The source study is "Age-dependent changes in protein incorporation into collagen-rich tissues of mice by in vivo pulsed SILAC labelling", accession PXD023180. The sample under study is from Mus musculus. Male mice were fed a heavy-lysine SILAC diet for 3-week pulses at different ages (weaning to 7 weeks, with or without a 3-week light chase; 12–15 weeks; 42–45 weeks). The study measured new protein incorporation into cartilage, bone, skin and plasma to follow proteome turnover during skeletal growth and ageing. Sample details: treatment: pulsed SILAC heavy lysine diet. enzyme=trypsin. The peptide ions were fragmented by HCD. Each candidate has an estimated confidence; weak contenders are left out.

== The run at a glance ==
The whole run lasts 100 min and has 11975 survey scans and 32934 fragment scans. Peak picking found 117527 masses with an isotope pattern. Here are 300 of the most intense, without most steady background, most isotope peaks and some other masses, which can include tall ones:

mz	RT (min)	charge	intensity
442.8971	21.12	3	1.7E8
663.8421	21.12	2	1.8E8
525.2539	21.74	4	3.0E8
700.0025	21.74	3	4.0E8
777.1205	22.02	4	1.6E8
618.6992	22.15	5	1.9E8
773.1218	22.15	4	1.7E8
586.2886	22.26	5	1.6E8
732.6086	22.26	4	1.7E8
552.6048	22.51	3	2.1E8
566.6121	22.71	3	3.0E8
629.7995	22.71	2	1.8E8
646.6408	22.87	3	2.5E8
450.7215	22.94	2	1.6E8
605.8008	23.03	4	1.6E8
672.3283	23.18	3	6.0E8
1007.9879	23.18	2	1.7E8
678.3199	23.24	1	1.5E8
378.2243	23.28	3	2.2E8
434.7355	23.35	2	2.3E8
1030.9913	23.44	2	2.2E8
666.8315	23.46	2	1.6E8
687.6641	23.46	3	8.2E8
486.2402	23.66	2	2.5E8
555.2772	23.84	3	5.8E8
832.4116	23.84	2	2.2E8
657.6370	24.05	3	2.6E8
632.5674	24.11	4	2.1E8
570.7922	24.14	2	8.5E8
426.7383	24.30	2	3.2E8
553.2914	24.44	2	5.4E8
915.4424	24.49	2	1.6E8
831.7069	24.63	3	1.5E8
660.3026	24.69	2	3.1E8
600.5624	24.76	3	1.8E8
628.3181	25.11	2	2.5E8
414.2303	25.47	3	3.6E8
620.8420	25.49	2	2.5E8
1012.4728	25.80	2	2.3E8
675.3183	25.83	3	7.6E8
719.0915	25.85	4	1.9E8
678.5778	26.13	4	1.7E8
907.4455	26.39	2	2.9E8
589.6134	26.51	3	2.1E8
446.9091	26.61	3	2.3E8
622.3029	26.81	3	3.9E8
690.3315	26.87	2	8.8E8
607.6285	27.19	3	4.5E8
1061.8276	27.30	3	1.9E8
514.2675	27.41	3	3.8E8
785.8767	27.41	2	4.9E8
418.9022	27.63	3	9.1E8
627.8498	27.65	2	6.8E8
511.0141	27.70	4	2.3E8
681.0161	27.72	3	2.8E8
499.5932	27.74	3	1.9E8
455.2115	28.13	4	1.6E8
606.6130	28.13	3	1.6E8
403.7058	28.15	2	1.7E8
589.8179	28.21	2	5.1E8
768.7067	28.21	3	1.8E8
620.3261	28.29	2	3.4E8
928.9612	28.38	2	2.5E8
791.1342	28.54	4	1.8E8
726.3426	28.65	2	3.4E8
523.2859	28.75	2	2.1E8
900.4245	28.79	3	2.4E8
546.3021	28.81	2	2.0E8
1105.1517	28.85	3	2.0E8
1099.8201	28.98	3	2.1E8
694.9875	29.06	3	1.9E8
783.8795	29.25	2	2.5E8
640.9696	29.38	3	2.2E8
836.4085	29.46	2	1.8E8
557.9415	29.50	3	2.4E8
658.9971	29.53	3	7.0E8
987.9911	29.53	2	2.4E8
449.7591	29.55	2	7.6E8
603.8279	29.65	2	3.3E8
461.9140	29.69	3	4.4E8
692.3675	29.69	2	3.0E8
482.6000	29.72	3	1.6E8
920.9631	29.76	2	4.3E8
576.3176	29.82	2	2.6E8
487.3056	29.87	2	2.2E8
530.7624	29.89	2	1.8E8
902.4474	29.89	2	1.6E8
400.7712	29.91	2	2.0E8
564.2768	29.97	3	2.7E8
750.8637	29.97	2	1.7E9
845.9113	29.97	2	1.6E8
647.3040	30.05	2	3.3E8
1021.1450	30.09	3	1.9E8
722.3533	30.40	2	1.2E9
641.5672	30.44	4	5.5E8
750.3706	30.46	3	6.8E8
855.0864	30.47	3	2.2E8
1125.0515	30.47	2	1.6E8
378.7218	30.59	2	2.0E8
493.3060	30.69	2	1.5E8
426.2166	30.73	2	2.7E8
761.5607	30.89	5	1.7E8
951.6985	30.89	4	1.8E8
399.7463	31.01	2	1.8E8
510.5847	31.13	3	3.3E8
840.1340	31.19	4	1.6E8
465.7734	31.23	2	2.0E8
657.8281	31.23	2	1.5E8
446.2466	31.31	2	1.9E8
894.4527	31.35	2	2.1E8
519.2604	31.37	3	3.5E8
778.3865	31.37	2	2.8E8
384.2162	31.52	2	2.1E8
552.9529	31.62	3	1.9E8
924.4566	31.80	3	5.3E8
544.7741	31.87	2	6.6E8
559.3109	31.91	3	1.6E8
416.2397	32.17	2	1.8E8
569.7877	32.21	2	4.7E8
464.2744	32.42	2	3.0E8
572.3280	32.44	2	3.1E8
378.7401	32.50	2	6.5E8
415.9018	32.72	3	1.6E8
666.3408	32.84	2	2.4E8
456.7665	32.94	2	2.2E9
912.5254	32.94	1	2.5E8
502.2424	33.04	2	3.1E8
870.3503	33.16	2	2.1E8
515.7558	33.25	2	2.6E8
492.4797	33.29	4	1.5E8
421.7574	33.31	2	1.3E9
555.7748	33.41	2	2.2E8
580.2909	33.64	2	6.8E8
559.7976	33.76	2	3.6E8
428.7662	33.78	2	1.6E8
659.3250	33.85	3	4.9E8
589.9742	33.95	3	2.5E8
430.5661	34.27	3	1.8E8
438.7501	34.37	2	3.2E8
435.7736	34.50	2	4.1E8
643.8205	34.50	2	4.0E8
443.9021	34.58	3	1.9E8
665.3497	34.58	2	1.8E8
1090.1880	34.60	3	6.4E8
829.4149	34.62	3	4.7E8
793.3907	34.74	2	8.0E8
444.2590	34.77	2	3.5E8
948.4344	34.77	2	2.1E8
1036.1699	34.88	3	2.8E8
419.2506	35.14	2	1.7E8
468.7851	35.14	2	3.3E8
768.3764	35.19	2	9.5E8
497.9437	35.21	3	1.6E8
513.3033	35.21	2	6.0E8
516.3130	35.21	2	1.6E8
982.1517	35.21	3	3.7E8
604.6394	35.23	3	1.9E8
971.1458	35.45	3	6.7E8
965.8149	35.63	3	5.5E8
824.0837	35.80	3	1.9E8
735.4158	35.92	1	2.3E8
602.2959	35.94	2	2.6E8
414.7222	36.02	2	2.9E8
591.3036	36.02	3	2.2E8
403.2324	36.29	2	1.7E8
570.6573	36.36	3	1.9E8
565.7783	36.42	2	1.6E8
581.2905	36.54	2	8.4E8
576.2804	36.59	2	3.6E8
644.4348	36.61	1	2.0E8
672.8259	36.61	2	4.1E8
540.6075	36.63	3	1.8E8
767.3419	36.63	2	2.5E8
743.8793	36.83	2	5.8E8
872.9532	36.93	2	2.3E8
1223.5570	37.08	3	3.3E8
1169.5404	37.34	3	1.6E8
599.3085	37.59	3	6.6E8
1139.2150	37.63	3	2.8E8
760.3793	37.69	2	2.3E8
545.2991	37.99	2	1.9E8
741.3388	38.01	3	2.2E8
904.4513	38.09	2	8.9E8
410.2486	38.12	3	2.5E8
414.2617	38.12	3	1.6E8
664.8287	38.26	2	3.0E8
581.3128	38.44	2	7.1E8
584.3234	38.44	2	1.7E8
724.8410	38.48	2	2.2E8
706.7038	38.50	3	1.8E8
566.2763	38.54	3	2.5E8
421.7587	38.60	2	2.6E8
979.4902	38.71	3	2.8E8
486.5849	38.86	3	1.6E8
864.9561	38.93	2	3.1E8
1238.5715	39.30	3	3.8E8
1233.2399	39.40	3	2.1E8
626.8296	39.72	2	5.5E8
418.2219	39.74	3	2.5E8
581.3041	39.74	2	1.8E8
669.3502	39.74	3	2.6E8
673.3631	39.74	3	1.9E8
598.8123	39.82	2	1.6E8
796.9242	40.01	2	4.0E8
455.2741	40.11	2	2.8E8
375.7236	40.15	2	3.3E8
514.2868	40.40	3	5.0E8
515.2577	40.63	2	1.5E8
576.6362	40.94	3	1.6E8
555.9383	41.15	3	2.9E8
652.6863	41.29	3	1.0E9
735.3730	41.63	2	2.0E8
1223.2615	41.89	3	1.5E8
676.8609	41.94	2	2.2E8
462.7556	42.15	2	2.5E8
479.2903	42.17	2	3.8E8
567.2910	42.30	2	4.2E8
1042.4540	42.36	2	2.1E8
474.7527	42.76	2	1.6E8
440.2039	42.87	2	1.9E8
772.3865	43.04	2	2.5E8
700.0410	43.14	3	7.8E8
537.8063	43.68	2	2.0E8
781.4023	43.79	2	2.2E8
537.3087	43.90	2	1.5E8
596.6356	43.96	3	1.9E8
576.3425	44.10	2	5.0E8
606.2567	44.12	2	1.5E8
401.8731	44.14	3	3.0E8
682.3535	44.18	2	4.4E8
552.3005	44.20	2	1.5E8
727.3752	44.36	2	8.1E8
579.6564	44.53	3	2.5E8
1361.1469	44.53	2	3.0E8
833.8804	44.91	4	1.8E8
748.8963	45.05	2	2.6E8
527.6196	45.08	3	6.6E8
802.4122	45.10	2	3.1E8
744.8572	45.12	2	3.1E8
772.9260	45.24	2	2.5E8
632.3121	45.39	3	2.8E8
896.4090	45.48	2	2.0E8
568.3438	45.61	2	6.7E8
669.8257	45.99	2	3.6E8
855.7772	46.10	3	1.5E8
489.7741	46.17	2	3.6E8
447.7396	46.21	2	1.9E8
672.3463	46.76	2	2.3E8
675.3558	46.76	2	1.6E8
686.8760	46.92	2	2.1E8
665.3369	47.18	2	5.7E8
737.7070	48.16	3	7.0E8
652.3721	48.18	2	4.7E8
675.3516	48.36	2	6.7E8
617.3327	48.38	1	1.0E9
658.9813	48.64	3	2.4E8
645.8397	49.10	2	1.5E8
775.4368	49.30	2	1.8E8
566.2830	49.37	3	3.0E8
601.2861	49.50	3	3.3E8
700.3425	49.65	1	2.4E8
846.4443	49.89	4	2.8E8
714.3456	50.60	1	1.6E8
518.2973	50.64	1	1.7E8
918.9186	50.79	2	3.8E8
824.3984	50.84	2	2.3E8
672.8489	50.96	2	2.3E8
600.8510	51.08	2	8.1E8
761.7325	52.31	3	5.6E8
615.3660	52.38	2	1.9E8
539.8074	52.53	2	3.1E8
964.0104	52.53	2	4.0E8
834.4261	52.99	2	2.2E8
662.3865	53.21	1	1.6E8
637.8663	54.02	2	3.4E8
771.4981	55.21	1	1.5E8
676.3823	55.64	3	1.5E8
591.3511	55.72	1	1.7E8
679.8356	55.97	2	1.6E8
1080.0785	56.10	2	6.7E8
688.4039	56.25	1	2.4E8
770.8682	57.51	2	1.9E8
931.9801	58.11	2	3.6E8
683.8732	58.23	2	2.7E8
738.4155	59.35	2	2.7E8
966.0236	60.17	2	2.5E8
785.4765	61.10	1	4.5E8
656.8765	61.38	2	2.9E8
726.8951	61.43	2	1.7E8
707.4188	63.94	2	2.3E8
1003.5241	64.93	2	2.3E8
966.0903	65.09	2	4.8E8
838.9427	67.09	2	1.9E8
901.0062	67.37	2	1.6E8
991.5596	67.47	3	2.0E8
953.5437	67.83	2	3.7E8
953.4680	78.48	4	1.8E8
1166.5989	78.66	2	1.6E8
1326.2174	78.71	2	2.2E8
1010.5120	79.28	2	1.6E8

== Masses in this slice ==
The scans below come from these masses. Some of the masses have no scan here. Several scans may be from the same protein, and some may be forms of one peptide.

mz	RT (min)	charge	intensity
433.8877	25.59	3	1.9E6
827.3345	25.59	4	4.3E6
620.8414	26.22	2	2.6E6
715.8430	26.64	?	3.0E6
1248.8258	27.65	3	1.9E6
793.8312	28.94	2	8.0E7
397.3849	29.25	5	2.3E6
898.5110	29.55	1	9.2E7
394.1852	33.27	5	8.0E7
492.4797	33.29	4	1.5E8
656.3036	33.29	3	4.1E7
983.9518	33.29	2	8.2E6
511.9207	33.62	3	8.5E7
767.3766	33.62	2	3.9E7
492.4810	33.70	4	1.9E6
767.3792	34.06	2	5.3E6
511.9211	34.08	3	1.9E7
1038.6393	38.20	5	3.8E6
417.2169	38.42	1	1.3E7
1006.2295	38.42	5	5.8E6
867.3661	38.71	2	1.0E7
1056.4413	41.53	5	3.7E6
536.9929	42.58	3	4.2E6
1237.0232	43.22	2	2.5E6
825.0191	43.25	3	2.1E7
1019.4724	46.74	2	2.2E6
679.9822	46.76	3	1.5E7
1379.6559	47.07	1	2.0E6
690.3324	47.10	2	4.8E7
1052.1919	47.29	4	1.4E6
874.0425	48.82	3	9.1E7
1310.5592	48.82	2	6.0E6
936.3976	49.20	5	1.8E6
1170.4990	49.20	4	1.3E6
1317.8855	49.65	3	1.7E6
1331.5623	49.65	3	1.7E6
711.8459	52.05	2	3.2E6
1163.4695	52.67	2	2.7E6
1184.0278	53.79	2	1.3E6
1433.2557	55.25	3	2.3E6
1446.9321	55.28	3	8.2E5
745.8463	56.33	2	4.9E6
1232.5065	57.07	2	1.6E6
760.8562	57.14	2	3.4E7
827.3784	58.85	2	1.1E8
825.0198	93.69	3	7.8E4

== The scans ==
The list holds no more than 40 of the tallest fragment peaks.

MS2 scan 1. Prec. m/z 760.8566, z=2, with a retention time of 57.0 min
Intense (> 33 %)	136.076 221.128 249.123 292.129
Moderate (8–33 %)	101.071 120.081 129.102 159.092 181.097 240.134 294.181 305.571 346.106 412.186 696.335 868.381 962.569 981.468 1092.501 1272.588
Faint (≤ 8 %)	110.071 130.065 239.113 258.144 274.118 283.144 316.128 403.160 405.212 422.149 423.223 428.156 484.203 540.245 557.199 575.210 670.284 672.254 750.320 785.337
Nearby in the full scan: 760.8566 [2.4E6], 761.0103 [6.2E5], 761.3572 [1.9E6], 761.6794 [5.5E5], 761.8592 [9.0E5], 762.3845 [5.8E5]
Annotated peaks: imm(Q) 101.071; imm(F) 120.081; imm(Y) 136.076; imm(W) 159.092; a2 221.128; EK-H2O internal 240.134; b2 249.123; EK internal 258.144; SW internal 274.118; YQ internal 292.129; y2 294.181; WE internal 316.128; SWE internal 403.160; y3-H2O 405.212; b3 412.186; y3 423.223; b4 540.245; y5 696.335; y7 868.381; y8 981.468; y9-NH3 1092.501; y10 1272.588
ID: TFYQIGDSWEKF
P(correct): 99%

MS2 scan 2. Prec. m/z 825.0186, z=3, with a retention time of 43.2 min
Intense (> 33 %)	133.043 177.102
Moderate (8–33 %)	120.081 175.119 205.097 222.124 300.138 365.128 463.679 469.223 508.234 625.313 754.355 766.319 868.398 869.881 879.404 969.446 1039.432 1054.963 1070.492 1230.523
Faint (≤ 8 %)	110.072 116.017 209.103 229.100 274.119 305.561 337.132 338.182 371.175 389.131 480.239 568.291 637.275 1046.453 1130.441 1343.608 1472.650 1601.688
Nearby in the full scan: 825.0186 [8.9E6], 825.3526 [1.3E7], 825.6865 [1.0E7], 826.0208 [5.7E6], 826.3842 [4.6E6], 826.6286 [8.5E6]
Annotated peaks: imm(H) 110.072; imm(F) 120.081; imm(C(cam)) 133.043; y1 175.119; a2 177.102; b2 205.097; AH internal 209.103; PM internal 229.100; IC(cam) internal 274.119; PMA internal 300.138; a3 337.132; y2 338.182; b3 365.128; PMAA internal 371.175; C(cam)PM internal 389.131; y3 469.223; PMAAH internal 508.234; y4 568.291; y5 625.313; PMAAHE internal 637.275; y6 754.355; y7 868.398; y14 2+ 869.881; y8 969.446; y18-NH3 2+ 1046.453; y18 2+ 1054.963; y9 1070.492; b10 1130.441; y10 1230.523; y11 1343.608; y12 1472.650; y13 1601.688
ID: GFC(cam)PMAAHEEIC(cam)TTNEGVMYR
P(correct): 99%

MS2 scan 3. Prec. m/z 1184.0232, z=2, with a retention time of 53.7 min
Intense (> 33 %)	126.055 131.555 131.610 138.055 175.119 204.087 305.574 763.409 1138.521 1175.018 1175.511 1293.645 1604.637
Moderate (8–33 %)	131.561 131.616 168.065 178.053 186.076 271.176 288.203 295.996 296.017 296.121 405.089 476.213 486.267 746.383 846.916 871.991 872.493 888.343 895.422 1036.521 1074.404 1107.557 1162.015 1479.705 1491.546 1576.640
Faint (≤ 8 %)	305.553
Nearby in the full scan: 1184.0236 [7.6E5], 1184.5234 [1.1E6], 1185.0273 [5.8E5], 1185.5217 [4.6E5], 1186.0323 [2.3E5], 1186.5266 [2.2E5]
Annotated peaks: y1 175.119; y2-NH3 271.176; y2 288.203; b3 405.089; PYSQ internal 476.213; y4-NH3 486.267; y6-NH3 746.383; y6 763.409; y14 2+ 846.916; b8 888.343; y15-NH3 2+ 895.422; y8 1036.521; b10 1074.404; y9 1107.557; p-H2O 2+ 1175.018; p-NH3 2+ 1175.511; y10 1293.645; y12 1479.705; b13 1491.546; a14 1576.640; b14 1604.637
ID: C(pyrocam)TC(cam)VGNGRGEWAC(cam)IPYSQLR
P(correct): 75%

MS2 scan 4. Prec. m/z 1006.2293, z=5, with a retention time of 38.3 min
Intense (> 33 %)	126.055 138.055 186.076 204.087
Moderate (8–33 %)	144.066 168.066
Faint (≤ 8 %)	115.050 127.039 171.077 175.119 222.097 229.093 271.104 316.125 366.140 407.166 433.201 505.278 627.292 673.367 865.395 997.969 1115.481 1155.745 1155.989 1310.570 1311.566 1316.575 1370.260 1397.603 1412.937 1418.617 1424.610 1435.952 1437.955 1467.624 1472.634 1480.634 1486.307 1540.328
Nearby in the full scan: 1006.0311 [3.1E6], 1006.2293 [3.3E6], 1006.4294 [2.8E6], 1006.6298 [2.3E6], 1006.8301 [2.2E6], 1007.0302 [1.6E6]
Annotated peaks: -
ID: no reliable match

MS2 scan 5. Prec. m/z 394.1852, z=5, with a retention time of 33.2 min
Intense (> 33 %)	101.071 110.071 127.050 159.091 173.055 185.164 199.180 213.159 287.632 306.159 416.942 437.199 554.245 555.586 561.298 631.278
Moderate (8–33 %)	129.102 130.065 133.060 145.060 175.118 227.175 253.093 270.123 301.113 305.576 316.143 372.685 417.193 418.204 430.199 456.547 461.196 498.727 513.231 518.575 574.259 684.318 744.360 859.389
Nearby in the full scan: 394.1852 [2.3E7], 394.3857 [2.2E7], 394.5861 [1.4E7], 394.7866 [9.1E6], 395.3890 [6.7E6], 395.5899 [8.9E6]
Annotated peaks: imm(Q) 101.071; imm(H) 110.071; GD-CO internal 145.060; imm(W) 159.091; GD internal 173.055; y1 175.118; HD internal 253.093; y4 2+ 287.632; GDQ internal 301.113; y2 306.159; y5 2+ 316.143; y6 2+ 372.685; y10 3+ 418.204; y7 2+ 430.199; y3 437.199; y11 3+ 456.547; y8 2+ 498.727; y12 3+ 518.575; y9-NH3 2+ 554.245; y4 574.259; y5 631.278; y11 2+ 684.318; y6 744.360; y7 859.389
ID: IGDQWDKQHDLGHMMR
P(correct): 99%

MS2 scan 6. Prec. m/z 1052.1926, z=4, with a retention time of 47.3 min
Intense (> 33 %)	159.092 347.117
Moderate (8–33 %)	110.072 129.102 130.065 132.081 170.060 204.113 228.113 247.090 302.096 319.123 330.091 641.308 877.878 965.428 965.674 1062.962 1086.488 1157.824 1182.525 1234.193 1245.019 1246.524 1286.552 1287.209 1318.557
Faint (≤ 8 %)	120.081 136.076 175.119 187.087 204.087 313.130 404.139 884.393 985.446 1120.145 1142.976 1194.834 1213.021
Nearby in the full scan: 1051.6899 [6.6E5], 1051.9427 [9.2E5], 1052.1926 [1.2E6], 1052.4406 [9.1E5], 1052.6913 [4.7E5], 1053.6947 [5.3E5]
Annotated peaks: imm(H) 110.072; imm(F) 120.081; imm(Y) 136.076; imm(W) 159.092; y1 175.119; DAD internal 302.096; a2 319.123; b2 347.117; b3 404.139; y5 641.308; y14 2+ 877.878; y7 884.393; y8 985.446; y18 2+ 1062.962; y9 1086.488; y19 2+ 1142.976; y10-CH4SO 1182.525; y21-CH4SO 2+ 1213.021; y21 2+ 1245.019; y10 1246.524; y33 3+ 1286.552; y22 2+ 1318.557
ID: WC(cam)GTTQNYDADQKFGFC(cam)PMAAHEEIC(cam)TTNEGVM(ox)YR at M+2
P(correct): 85%

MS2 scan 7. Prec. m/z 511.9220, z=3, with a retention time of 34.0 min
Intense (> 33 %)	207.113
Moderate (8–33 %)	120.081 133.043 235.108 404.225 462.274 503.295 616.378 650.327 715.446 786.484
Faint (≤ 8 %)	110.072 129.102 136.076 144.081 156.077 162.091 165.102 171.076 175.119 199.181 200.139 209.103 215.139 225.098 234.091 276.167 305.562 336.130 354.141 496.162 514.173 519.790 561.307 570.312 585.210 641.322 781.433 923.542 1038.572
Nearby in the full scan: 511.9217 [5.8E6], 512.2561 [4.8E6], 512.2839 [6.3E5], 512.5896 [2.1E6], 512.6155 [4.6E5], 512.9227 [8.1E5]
Annotated peaks: imm(H) 110.072; imm(F) 120.081; imm(C(cam)) 133.043; y1 175.119; a2 207.113; HA internal 209.103; b2 235.108; y2 276.167; TDH-H2O internal 336.130; TDH internal 354.141; y3 404.225; y8 2+ 462.274; y4 503.295; C(cam)TDH internal 514.173; y9 2+ 519.790; y10-H2O 2+ 561.307; y10 2+ 570.312; y5 616.378; y11-H2O 2+ 641.322; y11 2+ 650.327; y6 715.446; y7 786.484; y8 923.542; y9 1038.572
ID: SFC(cam)TDHAVLVQTR
P(correct): 99%

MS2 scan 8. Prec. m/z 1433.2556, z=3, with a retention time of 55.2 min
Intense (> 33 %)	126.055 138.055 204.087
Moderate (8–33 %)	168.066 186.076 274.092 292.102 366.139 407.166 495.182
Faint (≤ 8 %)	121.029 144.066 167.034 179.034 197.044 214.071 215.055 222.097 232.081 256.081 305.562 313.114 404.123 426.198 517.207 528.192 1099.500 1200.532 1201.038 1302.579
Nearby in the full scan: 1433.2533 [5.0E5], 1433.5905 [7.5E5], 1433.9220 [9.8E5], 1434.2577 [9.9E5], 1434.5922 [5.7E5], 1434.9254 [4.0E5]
Annotated peaks: -
ID: unknown

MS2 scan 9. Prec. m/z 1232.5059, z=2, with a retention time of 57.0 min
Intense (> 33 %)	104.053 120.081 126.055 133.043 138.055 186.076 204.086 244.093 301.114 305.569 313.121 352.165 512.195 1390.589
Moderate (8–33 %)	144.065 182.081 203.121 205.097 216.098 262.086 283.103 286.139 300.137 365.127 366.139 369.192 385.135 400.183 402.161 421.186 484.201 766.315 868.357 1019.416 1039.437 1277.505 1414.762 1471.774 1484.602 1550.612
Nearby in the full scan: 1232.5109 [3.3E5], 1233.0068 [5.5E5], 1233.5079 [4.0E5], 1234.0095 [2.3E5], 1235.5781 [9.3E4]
Annotated peaks: imm(M) 104.053; imm(F) 120.081; imm(C(cam)) 133.043; y1 182.081; b2 205.097; NEG-H2O internal 283.103; EGV internal 286.139; PMA internal 300.137; NEG internal 301.114; y2 313.121; b3 352.165; GFC(cam) internal 365.127; NEGV internal 400.183; TNEG internal 402.161; a4 484.201; b4 512.195; b9 1019.416; b11 1277.505; b12 1390.589; b13 1550.612
ID: FGFC(cam)PMAAHEEIC(cam)TTNEGVMY
P(correct): 90%

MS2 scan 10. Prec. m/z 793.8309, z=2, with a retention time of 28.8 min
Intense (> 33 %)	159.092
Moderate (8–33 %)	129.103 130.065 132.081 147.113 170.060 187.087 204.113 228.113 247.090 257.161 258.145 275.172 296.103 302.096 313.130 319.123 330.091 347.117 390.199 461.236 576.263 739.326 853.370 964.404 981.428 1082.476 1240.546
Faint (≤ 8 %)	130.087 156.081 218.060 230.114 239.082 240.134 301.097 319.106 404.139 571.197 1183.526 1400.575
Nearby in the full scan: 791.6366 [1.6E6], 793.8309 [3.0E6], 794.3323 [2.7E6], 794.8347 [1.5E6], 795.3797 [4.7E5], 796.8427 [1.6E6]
Annotated peaks: y1-H2O 129.103; y1-NH3 130.087; y1 147.113; imm(W) 159.092; C(cam)G internal 218.060; TQ internal 230.114; y2-H2O 257.161; y2-NH3 258.145; y2 275.172; C(cam)GT-H2O internal 301.097; DAD internal 302.096; C(cam)GT internal 319.106; a2 319.123; b2 347.117; y3 390.199; b3 404.139; y4 461.236; y5 576.263; y6 739.326; y7 853.370; y8-NH3 964.404; y8 981.428; y9 1082.476; y10 1183.526; y11 1240.546; y12 1400.575
ID: WC(cam)GTTQNYDADQK
P(correct): 99%

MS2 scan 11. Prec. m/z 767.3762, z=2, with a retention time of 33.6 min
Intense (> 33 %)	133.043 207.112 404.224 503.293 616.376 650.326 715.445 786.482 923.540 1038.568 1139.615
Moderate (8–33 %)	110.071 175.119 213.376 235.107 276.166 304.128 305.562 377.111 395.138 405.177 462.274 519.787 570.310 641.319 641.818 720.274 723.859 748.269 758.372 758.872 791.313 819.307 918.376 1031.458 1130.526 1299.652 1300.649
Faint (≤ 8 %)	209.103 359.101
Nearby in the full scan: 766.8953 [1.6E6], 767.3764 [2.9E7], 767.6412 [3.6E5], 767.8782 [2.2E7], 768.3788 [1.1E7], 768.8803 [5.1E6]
Same neutral mass as scan 7, in a different charge state and at about the same time. Recurring here: that scan's y6, y7, y8, y8 2+, y9, y9 2+, y10 2+ and y11 2+.
Annotated peaks: imm(H) 110.071; imm(C(cam)) 133.043; y1 175.119; a2 207.112; HA internal 209.103; b2 235.107; y2 276.166; C(cam)TD-H2O internal 359.101; C(cam)TD internal 377.111; b3 395.138; y3 404.224; y8 2+ 462.274; y4 503.293; y9 2+ 519.787; y10 2+ 570.310; y5 616.376; y11-H2O 2+ 641.319; y11-NH3 2+ 641.818; y11 2+ 650.326; y6 715.445; a6 720.274; y12 2+ 723.859; b6 748.269; p-H2O 2+ 758.372; p-H2O 2+ 13C 758.872; y7 786.482; a7 791.313; b7 819.307; b8 918.376; y8 923.540; b9 1031.458; y9 1038.568; b10 1130.526; y10 1139.615; y11 1299.652; y11 13C 1300.649
ID: SFC(cam)TDHAVLVQTR
P(correct): 99%

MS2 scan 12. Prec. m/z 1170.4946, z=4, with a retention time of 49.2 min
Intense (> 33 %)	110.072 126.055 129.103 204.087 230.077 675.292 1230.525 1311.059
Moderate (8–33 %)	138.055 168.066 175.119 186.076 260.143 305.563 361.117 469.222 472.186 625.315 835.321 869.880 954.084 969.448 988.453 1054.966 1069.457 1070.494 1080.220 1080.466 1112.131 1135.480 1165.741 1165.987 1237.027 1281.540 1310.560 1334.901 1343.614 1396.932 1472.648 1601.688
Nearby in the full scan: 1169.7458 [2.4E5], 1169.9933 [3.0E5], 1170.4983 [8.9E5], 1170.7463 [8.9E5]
Annotated peaks: imm(H) 110.072; y1 175.119; b2 230.077; MK internal 260.143; b3 361.117; y3 469.222; b4-NH3 472.186; y5 625.315; b5 675.292; b6 835.321; y14 2+ 869.880; y8 969.448; y18 2+ 1054.966; y9 1070.494; y10 1230.525; y21 2+ 1237.027; y22 2+ 1310.560; y22 2+ 13C 1311.059; y11 1343.614; y12 1472.648; y13 1601.688
ID: DNMKWC(cam)GTTQNYDADQKFGFC(cam)PMAAHEEIC(cam)TTNEGVMYR at M+3
P(correct): 75%
Next best: DNMKWC(cam)GTTQN(deam)YDADQKFGFC(cam)PMAAHEEIC(cam)TTNEGVMYR at M+2, 10%
The 1 Da shift has two readings: isotope or deamidation.

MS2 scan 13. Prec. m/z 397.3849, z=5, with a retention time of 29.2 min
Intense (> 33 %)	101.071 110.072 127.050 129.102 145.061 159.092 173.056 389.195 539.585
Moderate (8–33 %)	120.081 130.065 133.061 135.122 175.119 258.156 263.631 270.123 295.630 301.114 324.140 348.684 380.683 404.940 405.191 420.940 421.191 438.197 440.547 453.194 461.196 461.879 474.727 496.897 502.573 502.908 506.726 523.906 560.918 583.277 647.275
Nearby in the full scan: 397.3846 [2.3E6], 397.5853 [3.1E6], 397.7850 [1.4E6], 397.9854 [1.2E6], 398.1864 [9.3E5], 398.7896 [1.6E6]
Against scan 5, the neutral mass is about 16.00 Da heavier. Recurring here: that scan's y1. Moved by the same mass, divided by the ion's charge: that scan's y3 to 453.194, y4 2+ to 295.630, y5 to 647.275, y5 2+ to 324.140, y6 2+ to 380.683.
Annotated peaks: imm(Q) 101.071; imm(H) 110.072; imm(W) 159.092; y1 175.119; y4-CH4SO 2+ 263.631; y4 2+ 295.630; GDQ internal 301.114; y5 2+ 324.140; y6-CH4SO 2+ 348.684; y6 2+ 380.683; y3-CH4SO 389.195; y7 2+ 438.197; y3 453.194; y11 3+ 461.879; y8-CH4SO 2+ 474.727; y8 2+ 506.726; y12 3+ 523.906; y5-CH4SO 583.277; y5 647.275
ID: IGDQWDKQHDLGHM(ox)MR
P(correct): 55%
Next best: IGDQWDKQHDLGHMM(ox)R, 45%
The peaks do not settle the modification site.

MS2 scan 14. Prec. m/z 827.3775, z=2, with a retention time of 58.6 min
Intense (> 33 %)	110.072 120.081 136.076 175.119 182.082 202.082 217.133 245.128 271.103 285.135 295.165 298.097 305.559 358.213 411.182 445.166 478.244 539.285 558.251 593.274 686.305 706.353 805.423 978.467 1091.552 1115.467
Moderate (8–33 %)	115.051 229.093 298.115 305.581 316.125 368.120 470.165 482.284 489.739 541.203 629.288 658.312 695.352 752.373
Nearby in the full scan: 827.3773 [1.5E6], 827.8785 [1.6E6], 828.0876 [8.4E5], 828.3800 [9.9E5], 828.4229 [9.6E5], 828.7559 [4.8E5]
Annotated peaks: imm(H) 110.072; b2 115.051; imm(F) 120.081; imm(Y) 136.076; y1 182.082; b3 229.093; y2 295.165; b4-H2O 298.115; b4 316.125; PFL internal 358.213; LC(cam)H internal 411.182; C(cam)HF internal 445.166; b6-NH3 470.165; y4 539.285; b7-NH3 541.203; LC(cam)HF internal 558.251; b11 1115.467
ID: GGNSNGALC(cam)HFPFLY
P(correct): 90%

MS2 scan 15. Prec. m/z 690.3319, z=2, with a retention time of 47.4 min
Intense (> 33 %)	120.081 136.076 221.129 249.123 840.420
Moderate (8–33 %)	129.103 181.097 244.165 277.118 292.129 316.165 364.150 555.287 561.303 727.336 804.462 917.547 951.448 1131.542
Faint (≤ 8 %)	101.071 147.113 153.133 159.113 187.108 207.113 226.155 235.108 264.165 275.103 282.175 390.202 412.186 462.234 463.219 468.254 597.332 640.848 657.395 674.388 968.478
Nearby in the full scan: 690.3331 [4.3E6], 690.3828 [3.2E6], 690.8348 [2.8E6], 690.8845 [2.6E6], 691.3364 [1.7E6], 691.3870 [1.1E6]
Compared with scan 1, this peptide measures about 141.05 Da lighter. The peaks in common include that scan's b2 and b3. Moved by the same mass: scan 1's y2 to 153.133 (y1 here), y3 to 282.175 (y2 here), y5 to 555.287 (y4 here), y7 to 727.336 (y6 here), y8 to 840.420 (y7 here).
Annotated peaks: imm(Q) 101.071; imm(F) 120.081; imm(Y) 136.076; y1 153.133; a2 221.129; b2 249.123; y2-H2O 264.165; y2 282.175; YQ internal 292.129; b3 412.186; YQIG internal 462.234; y3 468.254; y4 555.287; y6 727.336; y7 840.420; y8-NH3 951.448; y8 968.478; y9 1131.542
ID: TFYQIGDSWEK(+6)
P(correct): 99%

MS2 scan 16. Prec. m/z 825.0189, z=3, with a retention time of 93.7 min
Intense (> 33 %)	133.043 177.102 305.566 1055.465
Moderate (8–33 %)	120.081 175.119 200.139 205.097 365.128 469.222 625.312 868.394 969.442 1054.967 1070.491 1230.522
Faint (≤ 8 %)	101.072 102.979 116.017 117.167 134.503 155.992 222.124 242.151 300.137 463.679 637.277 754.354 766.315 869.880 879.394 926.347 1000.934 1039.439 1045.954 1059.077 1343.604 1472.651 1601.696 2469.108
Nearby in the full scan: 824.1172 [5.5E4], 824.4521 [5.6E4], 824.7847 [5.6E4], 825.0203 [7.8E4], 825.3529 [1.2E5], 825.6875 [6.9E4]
Same precursor as scan 2, but 51 min later. Shared peaks include scan 2's y8, y9, y10, y11, y12, y13, y14 2+ and y18 2+.
Annotated peaks: imm(F) 120.081; imm(C(cam)) 133.043; y1 175.119; a2 177.102; b2 205.097; PMA internal 300.137; b3 365.128; y3 469.222; y5 625.312; PMAAHE internal 637.277; y6 754.354; y7 868.394; y14 2+ 869.880; y8 969.442; y18-H2O 2+ 1045.954; y18 2+ 1054.967; y18 2+ 13C 1055.465; y9 1070.491; y10 1230.522; y11 1343.604; y12 1472.651; y13 1601.696
ID: GFC(cam)PMAAHEEIC(cam)TTNEGVMYR
P(correct): 99%

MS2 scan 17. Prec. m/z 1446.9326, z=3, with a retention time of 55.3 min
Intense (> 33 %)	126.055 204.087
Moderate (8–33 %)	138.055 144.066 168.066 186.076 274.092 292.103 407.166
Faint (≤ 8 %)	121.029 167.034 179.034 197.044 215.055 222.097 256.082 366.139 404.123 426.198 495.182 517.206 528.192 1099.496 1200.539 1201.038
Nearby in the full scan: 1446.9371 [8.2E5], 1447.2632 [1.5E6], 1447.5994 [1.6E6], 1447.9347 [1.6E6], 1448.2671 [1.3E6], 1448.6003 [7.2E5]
Annotated peaks: -
ID: unassigned

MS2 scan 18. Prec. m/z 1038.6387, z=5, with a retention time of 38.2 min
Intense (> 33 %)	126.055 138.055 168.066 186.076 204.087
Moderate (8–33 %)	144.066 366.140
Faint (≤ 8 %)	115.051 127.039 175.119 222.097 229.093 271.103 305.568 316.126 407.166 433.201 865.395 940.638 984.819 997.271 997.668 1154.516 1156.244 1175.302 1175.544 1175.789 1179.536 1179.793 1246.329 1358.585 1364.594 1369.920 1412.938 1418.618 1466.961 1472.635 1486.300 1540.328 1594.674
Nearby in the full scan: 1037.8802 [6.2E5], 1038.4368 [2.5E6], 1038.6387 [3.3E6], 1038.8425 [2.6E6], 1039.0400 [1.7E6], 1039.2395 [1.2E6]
Annotated peaks: -
ID: unidentified

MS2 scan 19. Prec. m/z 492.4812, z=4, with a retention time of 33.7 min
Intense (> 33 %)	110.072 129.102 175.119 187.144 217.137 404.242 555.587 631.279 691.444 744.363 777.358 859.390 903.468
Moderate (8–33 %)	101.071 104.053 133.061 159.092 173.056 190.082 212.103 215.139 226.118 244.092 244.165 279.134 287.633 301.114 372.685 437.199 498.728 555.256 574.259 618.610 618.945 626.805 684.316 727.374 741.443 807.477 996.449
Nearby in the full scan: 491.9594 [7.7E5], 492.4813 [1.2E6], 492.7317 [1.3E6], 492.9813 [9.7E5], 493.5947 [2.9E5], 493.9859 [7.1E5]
The same neutral mass as scan 5, at another charge. The peaks in common include that scan's y4, y4 2+, y5, y6, y6 2+, y7, y8 2+ and y11 2+.
Annotated peaks: imm(Q) 101.071; imm(M) 104.053; imm(H) 110.072; imm(W) 159.092; GD internal 173.056; y1 175.119; DQ internal 244.092; y4 2+ 287.633; GDQ internal 301.114; y6 2+ 372.685; y3 437.199; y8 2+ 498.728; y4 574.259; y15 3+ 618.610; y15 3+ 13C 618.945; y10 2+ 626.805; y5 631.279; y11 2+ 684.316; y6 744.363; y12 2+ 777.358; y7 859.390; y8 996.449
ID: IGDQWDKQHDLGHMMR
P(correct): 99%

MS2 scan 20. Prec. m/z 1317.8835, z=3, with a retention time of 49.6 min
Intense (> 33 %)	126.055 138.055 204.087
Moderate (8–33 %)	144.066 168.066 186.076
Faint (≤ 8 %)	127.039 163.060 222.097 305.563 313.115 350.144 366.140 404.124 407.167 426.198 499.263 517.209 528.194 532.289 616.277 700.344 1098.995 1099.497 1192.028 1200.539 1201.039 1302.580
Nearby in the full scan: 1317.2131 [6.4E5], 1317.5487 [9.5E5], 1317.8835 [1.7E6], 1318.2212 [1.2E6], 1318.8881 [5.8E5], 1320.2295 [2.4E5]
Annotated peaks: ox HexNAc fragment 138.055; ox HexNAc fragment 144.066; ox HexNAc-2H2O 168.066; ox HexNAc-H2O 186.076; ox HexNAc 204.087; ox HexHexNAc 366.140; b3 404.124; b4 517.209; ox Hex2HexNAc 528.194; y4 532.289; b5 616.277; Y0 2+ 1098.995; Y0 2+ 13C 1099.497; Y1 2+ 1200.539; Y1 2+ 13C 1201.039
ID: DQC(cam)IVDDITYNVNDTFHK plus an N-glycan near 1753 Da; its composition is open, taking the precursor as the M+2 isotope peak
P(correct): 90%

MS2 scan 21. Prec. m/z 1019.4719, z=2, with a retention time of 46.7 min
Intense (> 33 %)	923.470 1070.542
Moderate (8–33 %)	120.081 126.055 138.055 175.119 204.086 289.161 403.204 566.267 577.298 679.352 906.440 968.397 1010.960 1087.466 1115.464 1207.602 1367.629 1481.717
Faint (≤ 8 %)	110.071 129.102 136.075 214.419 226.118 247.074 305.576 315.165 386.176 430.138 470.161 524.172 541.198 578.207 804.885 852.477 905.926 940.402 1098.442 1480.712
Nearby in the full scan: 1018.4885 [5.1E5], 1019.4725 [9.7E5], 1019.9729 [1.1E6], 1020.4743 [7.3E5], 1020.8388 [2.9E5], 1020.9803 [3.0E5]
Relative to scan 14, the neutral mass is about 384.19 Da heavier. Recurring here: scan 14's b11. Moved by the same mass: that scan's y1 to 566.267 (y4 here), y2 to 679.352 (y5 here), y4 to 923.470 (y7 here).
Annotated peaks: imm(H) 110.071; imm(F) 120.081; imm(Y) 136.075; y1 175.119; y2 289.161; y3-NH3 386.176; y3 403.204; b6-NH3 470.161; b7-NH3 541.198; y4 566.267; y5 679.352; y13 2+ 804.885; y7-NH3 906.440; y7 923.470; a10 940.402; b10 968.397; p-NH3 2+ 1010.960; y8 1070.542; a11 1087.466; b11-NH3 1098.442; b11 1115.464; y9 1207.602; y10 1367.629; y11 1480.712; y11 13C 1481.717
ID: GGNSNGALC(cam)HFPFLYNNR
P(correct): 99%

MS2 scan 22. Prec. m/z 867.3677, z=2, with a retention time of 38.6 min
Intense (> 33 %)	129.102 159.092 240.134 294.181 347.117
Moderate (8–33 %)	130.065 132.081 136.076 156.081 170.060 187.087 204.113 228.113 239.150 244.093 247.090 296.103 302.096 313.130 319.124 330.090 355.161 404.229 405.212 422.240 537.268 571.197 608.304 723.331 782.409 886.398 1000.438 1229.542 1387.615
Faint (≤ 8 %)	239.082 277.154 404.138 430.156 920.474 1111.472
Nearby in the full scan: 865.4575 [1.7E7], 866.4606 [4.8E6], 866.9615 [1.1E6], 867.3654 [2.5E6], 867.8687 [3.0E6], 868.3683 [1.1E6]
Relative to scan 10, this peptide measures about 147.07 Da heavier. Recurring here: scan 10's b2 and b3. Shifted by that mass: that scan's y1 to 294.181 (y2 here), y2 to 422.240 (y3 here), y3 to 537.268 (y4 here), y4 to 608.304 (y5 here), y5 to 723.331 (y6 here).
Annotated peaks: imm(Y) 136.076; imm(W) 159.092; DQ internal 244.093; y2-NH3 277.154; y2 294.181; DAD internal 302.096; a2 319.124; b2 347.117; b3 404.138; y3-H2O 404.229; y3-NH3 405.212; y3 422.240; DADQ internal 430.156; y4 537.268; y5 608.304; y6 723.331; y7 886.398; y8 1000.438; y9-NH3 1111.472; y10 1229.542; y12 1387.615
ID: WC(cam)GTTQNYDADQKF
P(correct): 99%

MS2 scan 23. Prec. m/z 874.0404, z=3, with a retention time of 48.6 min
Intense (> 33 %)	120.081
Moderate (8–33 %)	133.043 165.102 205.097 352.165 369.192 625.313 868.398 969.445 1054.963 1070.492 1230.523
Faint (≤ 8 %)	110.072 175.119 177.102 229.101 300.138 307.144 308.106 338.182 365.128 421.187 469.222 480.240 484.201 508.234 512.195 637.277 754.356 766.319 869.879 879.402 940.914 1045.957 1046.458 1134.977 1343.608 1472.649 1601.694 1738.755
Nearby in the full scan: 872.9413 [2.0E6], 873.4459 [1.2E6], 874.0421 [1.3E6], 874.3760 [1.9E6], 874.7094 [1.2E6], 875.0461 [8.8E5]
Compared with scan 16, the neutral mass is about 147.06 Da heavier. Recurring here: scan 16's y8, y9, y10, y11, y12, y13, y14 2+ and y18 2+. Shifted by that mass: that scan's b2 to 352.165 (b3 here), b3 to 512.195 (b4 here).
Annotated peaks: imm(H) 110.072; imm(F) 120.081; imm(C(cam)) 133.043; y1 175.119; a2 177.102; b2 205.097; PM internal 229.101; PMA internal 300.138; FC(cam) internal 308.106; y2 338.182; b3 352.165; GFC(cam) internal 365.128; y3 469.222; a4 484.201; PMAAH internal 508.234; b4 512.195; y5 625.313; PMAAHE internal 637.277; y6 754.356; y7 868.398; y14 2+ 869.879; y16 2+ 940.914; y8 969.445; y18-H2O 2+ 1045.957; y18-NH3 2+ 1046.458; y18 2+ 1054.963; y9 1070.492; y19 2+ 1134.977; y10 1230.523; y11 1343.608; y12 1472.649; y13 1601.694; y14 1738.755
ID: FGFC(cam)PMAAHEEIC(cam)TTNEGVMYR
P(correct): 99%

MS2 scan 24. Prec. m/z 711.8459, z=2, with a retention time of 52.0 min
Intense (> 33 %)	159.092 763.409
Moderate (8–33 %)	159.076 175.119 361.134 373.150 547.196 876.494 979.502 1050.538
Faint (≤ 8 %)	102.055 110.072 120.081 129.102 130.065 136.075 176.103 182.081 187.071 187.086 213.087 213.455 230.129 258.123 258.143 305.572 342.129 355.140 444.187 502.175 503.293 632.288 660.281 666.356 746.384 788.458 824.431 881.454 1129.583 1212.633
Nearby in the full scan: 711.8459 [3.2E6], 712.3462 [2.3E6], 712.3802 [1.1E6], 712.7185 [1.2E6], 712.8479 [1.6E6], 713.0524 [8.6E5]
Annotated peaks: imm(E) 102.055; imm(Y) 136.075; a2 159.076; imm(W) 159.092; y1 175.119; b2 187.071; WA-CO internal 230.129; WA internal 258.123; b3-H2O 355.140; WAC internal 361.134; b3 373.150; b4 444.187; y4 503.293; b5 547.196; a6 632.288; b6 660.281; y5 666.356; y6-NH3 746.384; y6 763.409; y7 876.494; y8 979.502; y9 1050.538
ID: GEWACIPYSQLR
P(correct): 99%

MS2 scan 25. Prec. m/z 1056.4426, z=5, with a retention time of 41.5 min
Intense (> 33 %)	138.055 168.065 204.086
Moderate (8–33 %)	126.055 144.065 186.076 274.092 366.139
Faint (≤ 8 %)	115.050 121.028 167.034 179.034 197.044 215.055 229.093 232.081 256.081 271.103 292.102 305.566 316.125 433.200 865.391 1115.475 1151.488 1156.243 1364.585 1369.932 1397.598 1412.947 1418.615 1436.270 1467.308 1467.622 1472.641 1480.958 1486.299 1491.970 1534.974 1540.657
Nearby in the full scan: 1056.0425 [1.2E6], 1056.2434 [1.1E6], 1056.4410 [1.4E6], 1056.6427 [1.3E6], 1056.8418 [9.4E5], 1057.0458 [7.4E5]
Annotated peaks: -
ID: no confident match

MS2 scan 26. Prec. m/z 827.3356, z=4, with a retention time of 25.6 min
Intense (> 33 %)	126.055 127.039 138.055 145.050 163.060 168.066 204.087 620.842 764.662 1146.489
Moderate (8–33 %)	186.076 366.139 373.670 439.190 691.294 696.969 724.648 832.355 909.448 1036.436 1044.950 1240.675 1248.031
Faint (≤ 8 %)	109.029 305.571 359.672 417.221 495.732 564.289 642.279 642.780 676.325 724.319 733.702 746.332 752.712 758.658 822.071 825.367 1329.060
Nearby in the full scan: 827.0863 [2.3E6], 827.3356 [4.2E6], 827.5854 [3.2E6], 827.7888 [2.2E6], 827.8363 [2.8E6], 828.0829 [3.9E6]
Annotated peaks: ox HexNAc fragment 138.055; ox HexNAc-2H2O 168.066; ox HexNAc-H2O 186.076; ox HexNAc 204.087; ox HexHexNAc 366.139; b6 2+ 373.670; y4 417.221; b7 2+ 439.190; b8 2+ 495.732; y5 564.289; Y0 3+ 696.969; y6 724.319; b6 746.332; Y1 3+ 764.662; y7 825.367; Y2 3+ 832.355; Y0 2+ 1044.950; Y1 2+ 1146.489; Y2 2+ 1248.031; Y3 2+ 1329.060
ID: RHEEGHMLN(HexNAc2Hex5)C(cam)TC(cam)FGQGR at M+1
P(correct): 90%

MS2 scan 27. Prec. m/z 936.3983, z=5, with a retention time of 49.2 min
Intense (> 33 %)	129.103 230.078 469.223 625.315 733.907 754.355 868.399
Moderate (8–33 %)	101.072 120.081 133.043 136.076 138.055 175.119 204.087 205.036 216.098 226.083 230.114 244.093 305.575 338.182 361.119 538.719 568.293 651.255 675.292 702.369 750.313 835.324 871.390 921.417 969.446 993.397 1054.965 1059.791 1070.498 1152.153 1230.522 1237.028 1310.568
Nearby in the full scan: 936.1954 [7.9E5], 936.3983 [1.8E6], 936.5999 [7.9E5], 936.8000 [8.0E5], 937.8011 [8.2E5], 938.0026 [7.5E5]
Annotated peaks: imm(Q) 101.072; imm(F) 120.081; imm(C(cam)) 133.043; imm(Y) 136.076; y1 175.119; TN internal 216.098; b2 230.078; TQ internal 230.114; DQ internal 244.093; y2 338.182; b3 361.119; y3 469.223; b9-H2O 2+ 538.719; y4 568.293; y5 625.315; b5 675.292; b12 2+ 750.313; y6 754.355; b6 835.324; y7 868.399; y8 969.446; b8 993.397; y18 2+ 1054.965; y27 3+ 1059.791; y9 1070.498; y29 3+ 1152.153; y10 1230.522; y21 2+ 1237.028; y22 2+ 1310.568
ID: DNMKWC(cam)GTTQNYDADQKFGFC(cam)PMAAHEEIC(cam)TTNEGVMYR at M+2
P(correct): 95%

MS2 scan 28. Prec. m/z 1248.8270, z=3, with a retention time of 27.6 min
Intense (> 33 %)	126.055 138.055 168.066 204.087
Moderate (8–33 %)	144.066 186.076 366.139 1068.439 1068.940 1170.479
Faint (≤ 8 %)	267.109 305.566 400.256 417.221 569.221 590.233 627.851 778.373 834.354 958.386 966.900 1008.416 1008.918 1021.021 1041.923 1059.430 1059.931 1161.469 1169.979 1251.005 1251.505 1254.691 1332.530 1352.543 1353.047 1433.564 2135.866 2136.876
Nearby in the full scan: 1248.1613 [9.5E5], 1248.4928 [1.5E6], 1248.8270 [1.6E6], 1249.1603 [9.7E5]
Annotated peaks: ox HexNAc fragment 138.055; ox HexNAc fragment 144.066; ox HexNAc-2H2O 168.066; ox HexNAc-H2O 186.076; ox HexNAc 204.087; b2 267.109; ox HexHexNAc 366.139; y4 417.221; b5 590.233; b7 834.354; Y0 2+ 966.900; Y1 2+ 1068.439; Y1 2+ 13C 1068.940; Y2 2+ 1169.979; Y2 2+ 13C 1170.479; Y3 2+ 1251.005; Y3 2+ 13C 1251.505; Y1 2135.866; Y1 13C 2136.876
ID: HEEGHMLNC(cam)TC(cam)FGQGR, glycosylated (about 1810 Da of glycan, composition uncertain), taking the precursor as the M+2 isotope peak
P(correct): 90%

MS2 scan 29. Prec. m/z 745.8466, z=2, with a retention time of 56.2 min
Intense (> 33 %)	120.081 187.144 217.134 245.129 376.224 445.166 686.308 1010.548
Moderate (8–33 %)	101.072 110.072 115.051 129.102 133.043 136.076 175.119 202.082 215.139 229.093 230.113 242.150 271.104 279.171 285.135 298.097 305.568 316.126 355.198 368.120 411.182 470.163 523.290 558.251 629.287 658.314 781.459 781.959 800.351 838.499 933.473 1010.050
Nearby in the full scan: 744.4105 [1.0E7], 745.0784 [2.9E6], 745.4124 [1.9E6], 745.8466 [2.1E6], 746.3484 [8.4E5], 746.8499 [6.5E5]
Compared with scan 14, the neutral mass is about 163.06 Da lighter. Recurring here: that scan's b2, b3 and b4. Moved by the same mass: scan 14's y4 to 376.224 (y3 here).
Annotated peaks: imm(H) 110.072; b2 115.051; imm(F) 120.081; imm(C(cam)) 133.043; b3 229.093; GAL internal 242.150; y2 279.171; b4 316.126; y3 376.224; LC(cam)H internal 411.182; C(cam)HF internal 445.166; b6-NH3 470.163; y4 523.290; LC(cam)HF internal 558.251; y7 933.473
ID: GGNSNGALC(cam)HFPFL
P(correct): 99%

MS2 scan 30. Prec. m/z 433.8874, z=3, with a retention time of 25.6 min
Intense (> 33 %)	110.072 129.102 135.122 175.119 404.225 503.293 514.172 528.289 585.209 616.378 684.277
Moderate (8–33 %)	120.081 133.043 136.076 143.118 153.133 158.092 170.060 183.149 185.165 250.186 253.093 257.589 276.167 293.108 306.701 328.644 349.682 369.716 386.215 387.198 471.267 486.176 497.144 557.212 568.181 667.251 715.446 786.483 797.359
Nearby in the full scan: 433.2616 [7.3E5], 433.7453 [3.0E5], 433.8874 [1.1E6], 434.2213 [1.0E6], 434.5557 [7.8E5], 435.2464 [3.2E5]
Against scan 11, this peptide measures about 234.10 Da lighter. The peaks in common include scan 11's y1, y2, y3, y4, y5, y6 and y7. Shifted by that mass: that scan's b6 to 514.172 (b4 here), b7 to 585.209 (b5 here), b8 to 684.277 (b6 here), b9 to 797.359 (b7 here).
Annotated peaks: imm(H) 110.072; a1 133.043; y1-NH3 158.092; y1 175.119; DH internal 253.093; b4 2+ 257.589; y2 276.167; b5 2+ 293.108; y3-H2O 386.215; y3-NH3 387.198; y3 404.225; a4 486.176; y4 503.293; b4 514.172; a5 557.212; b5 585.209; y5 616.378; b6 684.277; y6 715.446; y7 786.483; b7 797.359
ID: C(cam)TDHAVLVQTR
P(correct): 99%

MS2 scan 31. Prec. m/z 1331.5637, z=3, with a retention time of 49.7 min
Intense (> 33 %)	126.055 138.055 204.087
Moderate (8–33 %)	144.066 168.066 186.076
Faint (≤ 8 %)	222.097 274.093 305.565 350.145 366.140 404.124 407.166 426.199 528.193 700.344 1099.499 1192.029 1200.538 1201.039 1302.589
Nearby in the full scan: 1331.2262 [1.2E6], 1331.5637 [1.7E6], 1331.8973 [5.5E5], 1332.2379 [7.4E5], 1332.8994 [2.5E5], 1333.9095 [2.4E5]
Annotated peaks: -
ID: not identified

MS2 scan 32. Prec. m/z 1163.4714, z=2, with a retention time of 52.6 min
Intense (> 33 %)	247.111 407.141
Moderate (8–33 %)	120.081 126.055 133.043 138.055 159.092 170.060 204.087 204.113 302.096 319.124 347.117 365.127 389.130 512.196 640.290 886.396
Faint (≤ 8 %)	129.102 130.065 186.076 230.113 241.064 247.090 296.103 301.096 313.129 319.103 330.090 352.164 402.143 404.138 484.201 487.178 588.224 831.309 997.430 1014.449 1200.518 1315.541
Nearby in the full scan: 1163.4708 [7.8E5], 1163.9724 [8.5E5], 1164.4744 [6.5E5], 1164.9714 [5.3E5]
Compared with scan 22, this peptide measures about 592.21 Da heavier. Recurring here: scan 22's b2 and b3. Shifted by that mass: scan 22's y2 to 886.396 (y7 here), y3 to 1014.449 (y8 here), y5 to 1200.518 (y10 here), y6 to 1315.541 (y11 here).
Annotated peaks: imm(F) 120.081; imm(C(cam)) 133.043; imm(W) 159.092; TQ internal 230.113; y2 247.111; DAD internal 302.096; a2 319.124; b2 347.117; FGF internal 352.164; GFC(cam) internal 365.127; y3-H2O 389.130; b3 404.138; y3 407.141; b4-H2O 487.178; FGFC(cam) internal 512.196; b5-H2O 588.224; b7-NH3 831.309; y7 886.396; y8-NH3 997.430; y8 1014.449; y10 1200.518; y11 1315.541
ID: WC(cam)GTTQNYDADQKFGFC(cam)PM
P(correct): 90%

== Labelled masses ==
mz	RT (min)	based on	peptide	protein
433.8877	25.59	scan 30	C(cam)TDHAVLVQTR	Fn1
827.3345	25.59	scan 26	RHEEGHMLN(HexNAc2Hex5)C(cam)TC(cam)FGQGR at M+1	Fn1
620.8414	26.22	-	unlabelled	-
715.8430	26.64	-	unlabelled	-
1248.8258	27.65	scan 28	HEEGHMLNC(cam)TC(cam)FGQGR with an N-glycan of about 1810 Da, composition not settled, taking the precursor as the M+2 isotope peak	Fn1
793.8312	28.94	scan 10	WC(cam)GTTQNYDADQK	Fn1
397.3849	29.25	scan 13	IGDQWDKQHDLGHM(ox)MR (site uncertain)	Fn1
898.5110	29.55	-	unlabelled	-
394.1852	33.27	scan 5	IGDQWDKQHDLGHMMR	Fn1
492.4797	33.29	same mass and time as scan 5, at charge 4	IGDQWDKQHDLGHMMR	Fn1
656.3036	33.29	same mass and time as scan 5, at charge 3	IGDQWDKQHDLGHMMR	Fn1
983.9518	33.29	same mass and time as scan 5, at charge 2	IGDQWDKQHDLGHMMR	Fn1
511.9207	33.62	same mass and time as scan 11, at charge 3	SFC(cam)TDHAVLVQTR	Fn1
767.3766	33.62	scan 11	SFC(cam)TDHAVLVQTR	Fn1
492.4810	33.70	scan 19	IGDQWDKQHDLGHMMR	Fn1
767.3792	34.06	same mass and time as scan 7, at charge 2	SFC(cam)TDHAVLVQTR	Fn1
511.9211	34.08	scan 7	SFC(cam)TDHAVLVQTR	Fn1
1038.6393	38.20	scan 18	unlabelled	-
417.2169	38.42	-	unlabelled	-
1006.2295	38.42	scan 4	unlabelled	-
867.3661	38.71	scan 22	WC(cam)GTTQNYDADQKF	Fn1
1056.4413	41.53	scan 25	unlabelled	-
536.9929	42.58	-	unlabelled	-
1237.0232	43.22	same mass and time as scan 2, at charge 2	GFC(cam)PMAAHEEIC(cam)TTNEGVMYR	Fn1
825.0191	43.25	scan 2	GFC(cam)PMAAHEEIC(cam)TTNEGVMYR	Fn1
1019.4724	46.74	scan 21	GGNSNGALC(cam)HFPFLYNNR	Fn1
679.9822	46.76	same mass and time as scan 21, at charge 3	GGNSNGALC(cam)HFPFLYNNR	Fn1
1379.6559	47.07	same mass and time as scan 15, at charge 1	TFYQIGDSWEK(+6)	Fn1
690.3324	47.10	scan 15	TFYQIGDSWEK(+6)	Fn1
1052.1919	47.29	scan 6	WC(cam)GTTQNYDADQKFGFC(cam)PMAAHEEIC(cam)TTNEGVM(ox)YR at M+2	Fn1
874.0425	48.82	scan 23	FGFC(cam)PMAAHEEIC(cam)TTNEGVMYR	Fn1
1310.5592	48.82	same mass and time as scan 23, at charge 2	FGFC(cam)PMAAHEEIC(cam)TTNEGVMYR	Fn1
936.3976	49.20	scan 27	DNMKWC(cam)GTTQNYDADQKFGFC(cam)PMAAHEEIC(cam)TTNEGVMYR at M+2	Fn1
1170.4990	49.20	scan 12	DNMKWC(cam)GTTQNYDADQKFGFC(cam)PMAAHEEIC(cam)TTNEGVMYR at M+3 (uncertain)	Fn1
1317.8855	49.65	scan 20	DQC(cam)IVDDITYNVNDTFHK plus an N-glycan near 1753 Da; its composition is open, taking the precursor as the M+2 isotope peak	Fn1
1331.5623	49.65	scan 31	unlabelled	-
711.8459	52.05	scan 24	GEWACIPYSQLR	Fn1
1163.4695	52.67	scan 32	WC(cam)GTTQNYDADQKFGFC(cam)PM	Fn1
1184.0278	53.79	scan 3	C(pyrocam)TC(cam)VGNGRGEWAC(cam)IPYSQLR (uncertain)	Fn1, if the peptide is right
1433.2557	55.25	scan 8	unlabelled	-
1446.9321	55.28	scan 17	unlabelled	-
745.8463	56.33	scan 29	GGNSNGALC(cam)HFPFL	Fn1
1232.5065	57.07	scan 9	FGFC(cam)PMAAHEEIC(cam)TTNEGVMY	Fn1
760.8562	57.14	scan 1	TFYQIGDSWEKF	Fn1
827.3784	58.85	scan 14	GGNSNGALC(cam)HFPFLY	Fn1
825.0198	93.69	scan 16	GFC(cam)PMAAHEEIC(cam)TTNEGVMYR	Fn1

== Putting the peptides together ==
- Scans 1, 2, 5, 6, 7, 9, 10, 11, 12, 13, 14, 15, 16, 19, 20, 21, 22, 23, 24, 26, 27, 28, 29, 30 and 32: 20 peptides of Fibronectin (Fn1, P11276). These scans cover residues 399-429, 441-495, 504-550 and 568-579 of its 2477 residues. Scan 3 may belong here too.